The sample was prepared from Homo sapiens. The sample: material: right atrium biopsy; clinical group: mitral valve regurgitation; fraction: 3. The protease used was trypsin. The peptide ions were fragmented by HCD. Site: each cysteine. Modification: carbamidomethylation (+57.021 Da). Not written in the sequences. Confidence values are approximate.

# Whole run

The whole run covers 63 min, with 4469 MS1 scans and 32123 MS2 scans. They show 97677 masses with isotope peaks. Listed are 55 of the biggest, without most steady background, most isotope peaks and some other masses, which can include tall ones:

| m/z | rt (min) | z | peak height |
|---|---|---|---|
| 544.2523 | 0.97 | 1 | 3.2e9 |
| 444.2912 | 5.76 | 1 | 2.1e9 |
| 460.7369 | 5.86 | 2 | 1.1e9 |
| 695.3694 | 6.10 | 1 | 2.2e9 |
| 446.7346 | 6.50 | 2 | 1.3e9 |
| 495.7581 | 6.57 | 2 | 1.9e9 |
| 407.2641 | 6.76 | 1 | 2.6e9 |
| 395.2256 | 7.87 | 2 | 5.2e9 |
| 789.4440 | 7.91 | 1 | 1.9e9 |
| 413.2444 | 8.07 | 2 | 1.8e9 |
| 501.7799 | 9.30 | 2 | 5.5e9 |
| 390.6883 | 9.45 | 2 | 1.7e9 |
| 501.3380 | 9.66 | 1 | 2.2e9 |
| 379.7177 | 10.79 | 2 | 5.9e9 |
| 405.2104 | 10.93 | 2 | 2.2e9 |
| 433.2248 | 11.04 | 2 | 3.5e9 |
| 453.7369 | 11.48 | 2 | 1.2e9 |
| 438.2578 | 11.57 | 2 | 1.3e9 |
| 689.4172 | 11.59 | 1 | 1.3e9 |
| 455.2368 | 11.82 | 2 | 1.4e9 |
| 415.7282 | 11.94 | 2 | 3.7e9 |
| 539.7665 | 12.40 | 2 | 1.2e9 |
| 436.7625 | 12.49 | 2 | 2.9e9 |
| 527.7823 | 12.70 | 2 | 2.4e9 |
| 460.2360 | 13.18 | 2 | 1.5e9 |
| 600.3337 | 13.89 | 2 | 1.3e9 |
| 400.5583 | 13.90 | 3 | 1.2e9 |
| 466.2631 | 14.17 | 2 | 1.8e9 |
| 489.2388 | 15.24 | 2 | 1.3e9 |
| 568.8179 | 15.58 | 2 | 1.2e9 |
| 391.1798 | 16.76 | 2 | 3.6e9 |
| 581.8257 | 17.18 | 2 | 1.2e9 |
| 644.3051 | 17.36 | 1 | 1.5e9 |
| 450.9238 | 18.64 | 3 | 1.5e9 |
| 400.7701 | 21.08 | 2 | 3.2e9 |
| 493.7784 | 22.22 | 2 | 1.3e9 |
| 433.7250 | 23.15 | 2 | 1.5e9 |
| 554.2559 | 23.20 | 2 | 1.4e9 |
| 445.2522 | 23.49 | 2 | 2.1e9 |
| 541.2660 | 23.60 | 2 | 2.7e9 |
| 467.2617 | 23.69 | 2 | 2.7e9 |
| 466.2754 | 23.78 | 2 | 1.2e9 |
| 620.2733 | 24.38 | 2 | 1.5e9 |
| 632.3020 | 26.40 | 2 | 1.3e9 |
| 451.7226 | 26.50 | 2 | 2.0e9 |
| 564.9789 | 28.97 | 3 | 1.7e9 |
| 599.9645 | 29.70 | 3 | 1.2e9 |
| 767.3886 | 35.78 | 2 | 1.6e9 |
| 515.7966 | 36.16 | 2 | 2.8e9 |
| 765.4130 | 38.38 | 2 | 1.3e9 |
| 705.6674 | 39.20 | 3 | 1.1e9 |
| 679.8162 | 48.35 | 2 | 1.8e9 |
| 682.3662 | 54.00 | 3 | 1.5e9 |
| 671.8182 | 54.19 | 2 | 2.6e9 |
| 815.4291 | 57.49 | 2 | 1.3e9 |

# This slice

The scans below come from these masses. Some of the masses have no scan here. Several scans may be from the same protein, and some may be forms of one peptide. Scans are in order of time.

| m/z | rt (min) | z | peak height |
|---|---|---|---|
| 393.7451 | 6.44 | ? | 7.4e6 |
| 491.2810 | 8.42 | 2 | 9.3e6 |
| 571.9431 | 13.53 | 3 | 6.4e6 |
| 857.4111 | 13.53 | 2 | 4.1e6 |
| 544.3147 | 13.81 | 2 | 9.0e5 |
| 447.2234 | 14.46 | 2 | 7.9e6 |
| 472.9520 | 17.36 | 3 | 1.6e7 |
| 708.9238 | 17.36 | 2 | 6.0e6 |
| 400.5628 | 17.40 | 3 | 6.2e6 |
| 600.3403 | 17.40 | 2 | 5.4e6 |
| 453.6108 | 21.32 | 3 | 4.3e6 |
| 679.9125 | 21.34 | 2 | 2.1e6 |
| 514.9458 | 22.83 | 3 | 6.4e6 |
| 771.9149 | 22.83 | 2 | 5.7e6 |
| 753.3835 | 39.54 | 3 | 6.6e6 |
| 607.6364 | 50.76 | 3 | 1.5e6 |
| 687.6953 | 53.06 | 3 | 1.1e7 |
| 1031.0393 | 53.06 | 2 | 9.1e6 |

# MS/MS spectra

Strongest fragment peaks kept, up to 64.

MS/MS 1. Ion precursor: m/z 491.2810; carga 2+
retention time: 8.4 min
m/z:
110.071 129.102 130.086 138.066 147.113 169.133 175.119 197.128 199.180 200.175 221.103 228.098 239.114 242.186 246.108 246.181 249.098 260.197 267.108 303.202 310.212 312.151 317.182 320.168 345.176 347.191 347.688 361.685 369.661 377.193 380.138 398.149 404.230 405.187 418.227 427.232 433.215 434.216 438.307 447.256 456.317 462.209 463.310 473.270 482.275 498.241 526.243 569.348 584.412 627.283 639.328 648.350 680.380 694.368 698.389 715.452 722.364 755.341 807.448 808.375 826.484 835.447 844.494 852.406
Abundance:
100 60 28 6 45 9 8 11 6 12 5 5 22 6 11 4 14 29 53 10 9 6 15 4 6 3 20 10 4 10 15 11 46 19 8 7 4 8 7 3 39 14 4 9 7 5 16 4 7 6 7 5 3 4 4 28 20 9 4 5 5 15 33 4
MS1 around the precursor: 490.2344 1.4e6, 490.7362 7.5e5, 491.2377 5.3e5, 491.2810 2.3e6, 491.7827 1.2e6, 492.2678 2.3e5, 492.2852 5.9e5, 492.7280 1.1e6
Identified fragments: 147.113 y1, 260.197 y2, 456.317 y4, 584.412 y5, 715.452 y6, 844.494 y7, 267.108 b2, 398.149 b3, 526.243 b4, 312.151 b5++, 722.364 b6, 361.685 b6++, 835.447 b7, 418.227 b7++, 129.102 y1-H2O, 130.086 y1-NH3, 242.186 y2-H2O, 438.307 y4-H2O, 826.484 y7-H2O, 249.098 b2-H2O, 380.138 b3-H2O, 239.114 a2, 694.368 a6, 807.448 a7, 482.275 precursor-H2O++, 169.133 internal PV-CO, 197.128 internal PV, 310.212 internal PVL, 110.071 Imm-H
Proposed peptides: {"HEMKPVLK": 0.99}

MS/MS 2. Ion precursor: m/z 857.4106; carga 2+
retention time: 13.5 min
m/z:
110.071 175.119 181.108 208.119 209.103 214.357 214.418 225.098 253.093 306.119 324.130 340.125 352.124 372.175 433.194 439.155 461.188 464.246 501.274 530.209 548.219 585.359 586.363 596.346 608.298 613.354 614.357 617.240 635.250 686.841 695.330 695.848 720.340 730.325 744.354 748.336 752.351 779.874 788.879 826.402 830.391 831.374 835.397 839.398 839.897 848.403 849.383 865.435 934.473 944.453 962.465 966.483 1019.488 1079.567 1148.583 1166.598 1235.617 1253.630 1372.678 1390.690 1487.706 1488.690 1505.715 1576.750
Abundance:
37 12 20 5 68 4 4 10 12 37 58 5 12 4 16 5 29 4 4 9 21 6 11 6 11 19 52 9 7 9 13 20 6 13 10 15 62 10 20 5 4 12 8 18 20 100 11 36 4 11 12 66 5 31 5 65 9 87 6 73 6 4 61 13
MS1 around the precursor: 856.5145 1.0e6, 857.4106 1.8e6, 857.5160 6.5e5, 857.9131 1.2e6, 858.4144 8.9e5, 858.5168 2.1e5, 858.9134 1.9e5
Identified fragments: 175.119 y1, 464.246 y4, 608.298 y6, 695.330 y7, 752.351 y8, 865.435 y9, 966.483 y10, 1079.567 y11, 1166.598 y12, 1253.630 y13, 1390.690 y14, 695.848 y14++, 1505.715 y15, 1576.750 y16, 788.879 y16++, 209.103 b2, 324.130 b3, 461.188 b4, 548.219 b5, 635.250 b6, 748.336 b7, 849.383 b8, 962.465 b9, 1019.488 b10, 1148.583 y12-H2O, 1235.617 y13-H2O, 1372.678 y14-H2O, 686.841 y14-H2O++, 1487.706 y15-H2O, 1488.690 y15-NH3, 744.354 y15-H2O++, 779.874 y16-H2O++, 306.119 b3-H2O, 530.209 b5-H2O, 617.240 b6-H2O, 730.325 b7-H2O, 831.374 b8-H2O, 944.453 b9-H2O, 181.108 a2, 433.194 a4, 720.340 a7, 934.473 a9, 848.403 precursor-H2O++, 225.098 internal HS, 253.093 internal DH, 340.125 internal DHS, 110.071 Imm-H
Proposed peptides: {"HADHSSLTLGSGSSTTR": 0.99}

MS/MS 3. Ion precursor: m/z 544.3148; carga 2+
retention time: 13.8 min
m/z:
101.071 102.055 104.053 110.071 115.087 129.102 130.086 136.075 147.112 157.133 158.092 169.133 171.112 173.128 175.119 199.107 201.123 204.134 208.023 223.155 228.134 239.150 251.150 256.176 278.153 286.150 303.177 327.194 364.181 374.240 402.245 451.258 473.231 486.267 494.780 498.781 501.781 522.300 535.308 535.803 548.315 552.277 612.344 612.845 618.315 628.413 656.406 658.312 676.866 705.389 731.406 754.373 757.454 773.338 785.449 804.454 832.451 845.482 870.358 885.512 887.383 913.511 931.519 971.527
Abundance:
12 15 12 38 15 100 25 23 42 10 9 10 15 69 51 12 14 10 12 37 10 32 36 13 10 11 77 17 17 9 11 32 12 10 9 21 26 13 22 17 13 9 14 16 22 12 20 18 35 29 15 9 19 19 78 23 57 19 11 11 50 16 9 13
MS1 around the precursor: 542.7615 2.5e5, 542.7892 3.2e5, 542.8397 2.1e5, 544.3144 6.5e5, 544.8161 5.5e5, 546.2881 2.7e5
Identified fragments: 175.119 y1, 303.177 y2, 618.315 y5, 731.406 y6, 832.451 y7, 494.780 y8++, 256.176 b2, 656.406 b6, 785.449 b7, 913.511 b8, 158.092 y1-NH3, 286.150 y2-NH3, 971.527 y8-NH3, 486.267 y8-NH3++, 239.150 b2-NH3, 628.413 a6, 757.454 a7, 885.512 a8, 535.308 precursor-H2O++, 535.803 precursor-NH3++, 101.071 Imm-Q, 102.055 Imm-E
Proposed peptides: {"VRTLSVEQR": 0.99}

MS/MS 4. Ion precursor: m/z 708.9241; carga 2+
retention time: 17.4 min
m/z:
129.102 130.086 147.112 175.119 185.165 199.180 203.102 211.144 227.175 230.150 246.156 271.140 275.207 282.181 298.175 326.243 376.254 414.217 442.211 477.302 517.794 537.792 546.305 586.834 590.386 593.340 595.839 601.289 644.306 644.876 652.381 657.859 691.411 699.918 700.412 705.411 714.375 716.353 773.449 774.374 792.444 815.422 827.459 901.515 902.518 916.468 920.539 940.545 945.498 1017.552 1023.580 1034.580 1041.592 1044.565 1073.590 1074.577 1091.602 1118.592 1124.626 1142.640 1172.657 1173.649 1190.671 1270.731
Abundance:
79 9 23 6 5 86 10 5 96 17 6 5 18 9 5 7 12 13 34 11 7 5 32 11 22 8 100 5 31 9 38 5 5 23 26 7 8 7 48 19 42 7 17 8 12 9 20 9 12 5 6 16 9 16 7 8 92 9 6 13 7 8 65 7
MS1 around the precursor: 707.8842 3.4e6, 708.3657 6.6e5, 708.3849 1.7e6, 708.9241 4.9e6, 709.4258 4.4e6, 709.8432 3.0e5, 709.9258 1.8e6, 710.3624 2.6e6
Identified fragments: 147.112 y1, 275.207 y2, 376.254 y3, 477.302 y4, 590.386 y5, 705.411 y6, 792.444 y7, 920.539 y8, 1034.580 y9, 517.794 y9++, 1091.602 y10, 546.305 y10++, 1190.671 y11, 595.839 y11++, 652.381 y12++, 227.175 b2, 326.243 b3, 827.459 b8, 940.545 b9, 1041.592 b10, 1142.640 b11, 1270.731 b12, 129.102 y1-H2O, 130.086 y1-NH3, 1017.552 y9-NH3, 1073.590 y10-H2O, 1074.577 y10-NH3, 537.792 y10-NH3++, 1172.657 y11-H2O, 1173.649 y11-NH3, 586.834 y11-H2O++, 1023.580 b10-H2O, 1124.626 b11-H2O, 199.180 a2, 699.918 precursor-H2O++, 700.412 precursor-NH3++, 203.102 internal TT, 230.150 internal TK, 271.140 internal VGN
Proposed peptides: {"LLVGNKSDLTTKK": 0.99}

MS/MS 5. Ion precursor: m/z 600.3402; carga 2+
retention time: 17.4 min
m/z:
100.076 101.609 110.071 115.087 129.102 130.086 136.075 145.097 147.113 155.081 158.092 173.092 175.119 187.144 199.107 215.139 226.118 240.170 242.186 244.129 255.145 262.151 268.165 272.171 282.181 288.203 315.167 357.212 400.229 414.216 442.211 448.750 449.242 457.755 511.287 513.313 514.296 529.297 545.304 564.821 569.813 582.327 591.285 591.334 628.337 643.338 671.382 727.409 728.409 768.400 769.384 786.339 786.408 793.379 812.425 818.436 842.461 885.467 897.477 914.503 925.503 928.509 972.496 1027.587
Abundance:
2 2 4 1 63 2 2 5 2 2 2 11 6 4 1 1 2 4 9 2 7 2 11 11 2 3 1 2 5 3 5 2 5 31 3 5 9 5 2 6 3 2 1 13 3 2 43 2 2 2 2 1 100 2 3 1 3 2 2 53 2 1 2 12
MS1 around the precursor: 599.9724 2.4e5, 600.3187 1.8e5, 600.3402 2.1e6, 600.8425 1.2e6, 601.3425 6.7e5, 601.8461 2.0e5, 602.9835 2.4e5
Identified fragments: 175.119 y1, 272.171 y2, 400.229 y3, 513.313 y4, 671.382 y6, 786.408 y7, 914.503 y8, 457.755 y8++, 1027.587 y9, 514.296 y9++, 564.821 y10++, 173.092 b2, 529.297 b5, 928.509 b9, 158.092 y1-NH3, 255.145 y2-NH3, 768.400 y7-H2O, 769.384 y7-NH3, 897.477 y8-NH3, 448.750 y8-H2O++, 449.242 y8-NH3++, 155.081 b2-H2O, 268.165 b3-H2O, 511.287 b5-H2O, 582.327 b6-H2O, 145.097 a2, 591.334 precursor-H2O++, 187.144 internal TI-CO, 215.139 internal TI, 226.118 internal QP, 242.186 internal IK, 244.129 internal KD, 315.167 internal KDA, 357.212 internal IKD
Proposed peptides: {"ATIKDASLQPR": 0.99}

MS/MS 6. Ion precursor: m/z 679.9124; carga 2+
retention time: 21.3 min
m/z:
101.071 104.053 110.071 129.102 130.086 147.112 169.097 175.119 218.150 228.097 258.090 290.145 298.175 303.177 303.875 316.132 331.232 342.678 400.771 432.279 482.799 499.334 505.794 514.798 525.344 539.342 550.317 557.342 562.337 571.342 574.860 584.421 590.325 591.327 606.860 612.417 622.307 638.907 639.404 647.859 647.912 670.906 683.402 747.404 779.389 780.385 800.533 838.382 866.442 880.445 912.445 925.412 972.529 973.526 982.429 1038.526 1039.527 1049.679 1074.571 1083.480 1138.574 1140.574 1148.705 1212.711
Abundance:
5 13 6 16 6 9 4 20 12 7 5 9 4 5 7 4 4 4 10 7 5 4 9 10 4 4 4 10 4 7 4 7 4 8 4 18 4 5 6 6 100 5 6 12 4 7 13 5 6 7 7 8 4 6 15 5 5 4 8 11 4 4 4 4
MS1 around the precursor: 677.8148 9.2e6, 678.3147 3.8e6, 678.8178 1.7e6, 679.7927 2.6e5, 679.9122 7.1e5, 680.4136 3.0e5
Identified fragments: 147.112 y1, 218.150 y2, 331.232 y3, 432.279 y4, 747.404 y7, 499.334 b4, 612.417 b5, 514.798 b9++, 571.342 b10++, 1212.711 b11, 606.860 b11++, 129.102 y1-H2O, 130.086 y1-NH3, 505.794 b9-H2O++, 562.337 b10-H2O++, 1148.705 b11-CH4SO, 584.421 a5, 647.912 precursor-CH4SO++, 670.906 precursor-H2O++, 316.132 internal PAM(ox), 104.053 Imm-M
Proposed peptides: {"RTLKIPAM(ox)TIAK": 0.99}

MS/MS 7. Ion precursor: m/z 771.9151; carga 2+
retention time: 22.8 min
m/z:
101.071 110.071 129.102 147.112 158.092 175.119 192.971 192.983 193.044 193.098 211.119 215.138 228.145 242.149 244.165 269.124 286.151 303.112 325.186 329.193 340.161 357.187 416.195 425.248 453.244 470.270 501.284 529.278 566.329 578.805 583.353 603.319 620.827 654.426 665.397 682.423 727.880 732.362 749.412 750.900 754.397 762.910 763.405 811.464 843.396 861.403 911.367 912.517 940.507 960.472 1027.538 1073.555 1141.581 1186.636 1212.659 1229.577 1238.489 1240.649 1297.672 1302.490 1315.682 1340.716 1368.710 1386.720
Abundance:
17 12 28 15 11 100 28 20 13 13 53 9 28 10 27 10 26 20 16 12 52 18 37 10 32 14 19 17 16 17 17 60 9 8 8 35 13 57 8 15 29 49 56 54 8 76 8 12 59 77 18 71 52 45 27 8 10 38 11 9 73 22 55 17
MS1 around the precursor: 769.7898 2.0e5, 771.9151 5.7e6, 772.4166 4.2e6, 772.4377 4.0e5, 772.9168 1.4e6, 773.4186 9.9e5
Identified fragments: 175.119 y1, 603.319 y5, 732.362 y6, 861.403 y7, 960.472 y8, 1073.555 y9, 1186.636 y10, 1315.682 y11, 228.145 b2, 357.187 b3, 470.270 b4, 583.353 b5, 682.423 b6, 811.464 b7, 940.507 b8, 1027.538 b9, 1141.581 b10, 1240.649 b11, 620.827 b11++, 1368.710 b12, 158.092 y1-NH3, 286.151 y2-NH3, 843.396 y7-H2O, 1297.672 y11-H2O, 727.880 y12-NH3++, 211.119 b2-NH3, 340.161 b3-NH3, 453.244 b4-NH3, 566.329 b5-NH3, 665.397 b6-NH3, 329.193 a3, 654.426 a6, 912.517 a8, 1212.659 a11, 1340.716 a12, 762.910 precursor-H2O++, 763.405 precursor-NH3++, 101.071 Imm-Q
Proposed peptides: {"AREILVEESNVQR": 0.99}

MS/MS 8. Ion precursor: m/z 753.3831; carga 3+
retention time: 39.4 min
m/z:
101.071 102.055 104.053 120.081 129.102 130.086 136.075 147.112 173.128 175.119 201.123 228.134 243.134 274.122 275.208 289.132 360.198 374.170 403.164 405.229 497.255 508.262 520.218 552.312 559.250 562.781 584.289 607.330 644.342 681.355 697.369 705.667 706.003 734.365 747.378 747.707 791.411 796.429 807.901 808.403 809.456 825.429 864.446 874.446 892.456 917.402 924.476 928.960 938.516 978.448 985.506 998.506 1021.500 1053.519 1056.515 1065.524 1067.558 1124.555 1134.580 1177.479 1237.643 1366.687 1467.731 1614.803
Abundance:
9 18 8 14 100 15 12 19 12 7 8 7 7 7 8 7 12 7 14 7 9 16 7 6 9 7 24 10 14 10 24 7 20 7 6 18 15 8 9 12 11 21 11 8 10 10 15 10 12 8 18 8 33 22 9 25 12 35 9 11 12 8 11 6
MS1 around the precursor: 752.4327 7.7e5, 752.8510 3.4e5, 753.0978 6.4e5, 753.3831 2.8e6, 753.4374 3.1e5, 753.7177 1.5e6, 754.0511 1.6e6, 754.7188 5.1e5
Identified fragments: none made
Proposed peptides: no peptide assigned

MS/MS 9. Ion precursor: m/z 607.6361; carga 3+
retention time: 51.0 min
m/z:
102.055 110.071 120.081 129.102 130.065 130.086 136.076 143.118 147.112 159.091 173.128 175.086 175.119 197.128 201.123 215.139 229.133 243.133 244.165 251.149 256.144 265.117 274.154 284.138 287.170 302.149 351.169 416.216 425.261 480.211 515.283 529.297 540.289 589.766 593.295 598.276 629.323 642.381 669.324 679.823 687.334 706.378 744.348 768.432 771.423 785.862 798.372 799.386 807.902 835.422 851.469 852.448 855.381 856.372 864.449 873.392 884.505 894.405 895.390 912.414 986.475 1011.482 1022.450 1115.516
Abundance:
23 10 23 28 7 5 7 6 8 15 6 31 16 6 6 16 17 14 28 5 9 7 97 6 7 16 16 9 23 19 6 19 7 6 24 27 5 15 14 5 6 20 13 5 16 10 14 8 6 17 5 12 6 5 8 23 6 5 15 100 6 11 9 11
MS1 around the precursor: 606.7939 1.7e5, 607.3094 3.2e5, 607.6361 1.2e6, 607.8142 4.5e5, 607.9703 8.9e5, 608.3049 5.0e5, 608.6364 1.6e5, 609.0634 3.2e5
Identified fragments: 147.112 y1, 351.169 y3, 480.211 y4, 593.295 y5, 706.378 y6, 835.422 y7, 515.283 b5, 629.323 b6, 744.348 b7, 873.392 b8, 986.475 b9, 1115.516 b10, 129.102 y1-H2O, 130.086 y1-NH3, 287.170 y3-CH4SO, 416.216 y4-CH4SO, 529.297 y5-CH4SO, 642.381 y6-CH4SO, 771.423 y7-CH4SO, 884.505 y8-CH4SO, 855.381 b8-H2O, 856.372 b8-NH3, 102.055 Imm-E
Proposed peptides: {"DGKTLNDELEIIEGM(ox)K": 0.99}

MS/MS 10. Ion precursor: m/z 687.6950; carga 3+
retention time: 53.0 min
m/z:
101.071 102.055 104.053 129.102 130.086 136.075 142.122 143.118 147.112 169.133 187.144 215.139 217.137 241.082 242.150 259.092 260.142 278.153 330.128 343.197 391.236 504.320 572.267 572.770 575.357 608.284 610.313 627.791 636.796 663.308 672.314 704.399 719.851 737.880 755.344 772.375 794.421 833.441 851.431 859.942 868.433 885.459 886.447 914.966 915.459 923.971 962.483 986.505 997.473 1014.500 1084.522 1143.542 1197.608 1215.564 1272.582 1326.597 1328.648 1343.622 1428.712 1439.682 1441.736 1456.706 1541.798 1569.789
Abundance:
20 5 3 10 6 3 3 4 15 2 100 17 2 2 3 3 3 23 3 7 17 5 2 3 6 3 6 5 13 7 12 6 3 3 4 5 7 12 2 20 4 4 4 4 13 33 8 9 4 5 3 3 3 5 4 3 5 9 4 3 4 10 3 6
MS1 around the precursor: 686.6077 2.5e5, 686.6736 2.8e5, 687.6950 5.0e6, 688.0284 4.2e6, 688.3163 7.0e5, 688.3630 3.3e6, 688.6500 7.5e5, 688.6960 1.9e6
Identified fragments: 147.112 y1, 278.153 y2, 391.236 y3, 504.320 y4, 575.357 y5, 704.399 y6, 833.441 y7, 962.483 y8, 737.880 y12++, 794.421 y13++, 859.942 y14++, 923.971 y15++, 215.139 b2, 343.197 b3, 986.505 b8, 129.102 y1-H2O, 130.086 y1-NH3, 260.142 y2-H2O, 851.431 y14-NH3++, 914.966 y15-H2O++, 915.459 y15-NH3++, 187.144 a2, 241.082 internal EE-H2O, 242.150 internal LQ, 259.092 internal EE, 330.128 internal EEA, 101.071 Imm-Q, 102.055 Imm-E, 104.053 Imm-M
Proposed peptides: {"TLQMLRENLEEEAIIMK": 0.99}

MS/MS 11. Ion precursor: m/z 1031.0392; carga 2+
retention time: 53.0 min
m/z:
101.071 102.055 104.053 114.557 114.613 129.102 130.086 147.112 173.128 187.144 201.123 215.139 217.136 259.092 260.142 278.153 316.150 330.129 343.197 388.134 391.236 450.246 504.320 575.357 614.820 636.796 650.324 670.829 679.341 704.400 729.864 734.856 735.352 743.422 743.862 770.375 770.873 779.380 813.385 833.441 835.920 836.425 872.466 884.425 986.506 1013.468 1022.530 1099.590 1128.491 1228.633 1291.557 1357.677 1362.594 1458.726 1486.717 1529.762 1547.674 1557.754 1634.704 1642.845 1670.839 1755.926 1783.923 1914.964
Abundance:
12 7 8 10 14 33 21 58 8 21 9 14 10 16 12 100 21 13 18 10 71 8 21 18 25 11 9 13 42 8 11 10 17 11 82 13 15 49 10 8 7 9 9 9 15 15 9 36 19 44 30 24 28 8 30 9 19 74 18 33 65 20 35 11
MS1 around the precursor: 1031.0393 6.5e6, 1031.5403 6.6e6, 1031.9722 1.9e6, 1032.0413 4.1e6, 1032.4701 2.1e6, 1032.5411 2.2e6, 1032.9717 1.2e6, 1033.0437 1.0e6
The same neutral mass as scan 10, at another charge and at about the same time. The peaks in common include scan 10's b8, y1, y2, y3, y4, y5, y6 and y7.
Identified fragments: 147.112 y1, 278.153 y2, 391.236 y3, 504.320 y4, 575.357 y5, 704.400 y6, 833.441 y7, 215.139 b2, 343.197 b3, 743.422 b6, 872.466 b7, 986.506 b8, 1099.590 b9, 1228.633 b10, 614.820 b10++, 1357.677 b11, 679.341 b11++, 1486.717 b12, 743.862 b12++, 1557.754 b13, 779.380 b13++, 1670.839 b14, 835.920 b14++, 1783.923 b15, 1914.964 b16, 129.102 y1-H2O, 130.086 y1-NH3, 260.142 y2-H2O, 670.829 b11-NH3++, 734.856 b12-H2O++, 735.352 b12-NH3++, 770.375 b13-H2O++, 770.873 b13-NH3++, 187.144 a2, 1458.726 a12, 1529.762 a13, 1642.845 a14, 1755.926 a15, 1022.530 precursor-NH3++, 259.092 internal EE, 330.129 internal EEA, 388.134 internal EEE, 101.071 Imm-Q, 102.055 Imm-E, 104.053 Imm-M, 836.425 b14++ isotope
Proposed peptides: {"TLQMLRENLEEEAIIMK": 0.99}
Apparently also in the isolation window: TVDLSGQAYDEAYAEFQR [z=2] - 201.123 b2, 316.150 b3, 450.246 y3, 650.324 y5, 813.385 y6, 884.425 y7, 1013.468 y8, 1128.491 y9, 1291.557 y10, 1362.594 y11, 1547.674 y13, 1634.704 y14

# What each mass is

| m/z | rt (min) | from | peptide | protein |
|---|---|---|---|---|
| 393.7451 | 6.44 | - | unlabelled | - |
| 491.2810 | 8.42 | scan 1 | HEMKPVLK | FHOD3 |
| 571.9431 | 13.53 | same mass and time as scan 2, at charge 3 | HADHSSLTLGSGSSTTR | HUWE1 |
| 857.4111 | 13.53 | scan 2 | HADHSSLTLGSGSSTTR | HUWE1 |
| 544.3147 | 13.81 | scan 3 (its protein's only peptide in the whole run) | VRTLSVEQR | RNF123 (rests on one peptide) |
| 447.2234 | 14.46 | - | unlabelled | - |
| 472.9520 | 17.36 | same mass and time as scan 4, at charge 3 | LLVGNKSDLTTKK | RAB1B (or a close relative) |
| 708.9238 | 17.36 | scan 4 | LLVGNKSDLTTKK | RAB1B (or a close relative) |
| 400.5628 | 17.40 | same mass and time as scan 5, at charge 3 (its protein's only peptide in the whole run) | ATIKDASLQPR | RNF114 (rests on one peptide) |
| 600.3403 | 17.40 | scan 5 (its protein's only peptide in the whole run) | ATIKDASLQPR | RNF114 (rests on one peptide) |
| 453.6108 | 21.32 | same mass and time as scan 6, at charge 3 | RTLKIPAM(ox)TIAK | HSPD1 |
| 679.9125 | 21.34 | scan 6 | RTLKIPAM(ox)TIAK | HSPD1 |
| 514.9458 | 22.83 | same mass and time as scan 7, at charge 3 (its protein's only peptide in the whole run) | AREILVEESNVQR | PPP4C (rests on one peptide) |
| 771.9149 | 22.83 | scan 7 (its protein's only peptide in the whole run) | AREILVEESNVQR | PPP4C (rests on one peptide) |
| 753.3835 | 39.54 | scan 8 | unlabelled | - |
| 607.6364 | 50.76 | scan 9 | DGKTLNDELEIIEGM(ox)K | HSPD1 |
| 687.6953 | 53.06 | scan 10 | TLQMLRENLEEEAIIMK | NDUFA13 |
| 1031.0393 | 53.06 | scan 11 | TLQMLRENLEEEAIIMK | NDUFA13 |

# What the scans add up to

- Scans 6 and 9: 2 peptides of 60 kDa heat shock protein, mitochondrial (HSPD1, P10809). These scans cover residues 203-218 and 470-481 of its 573 residues.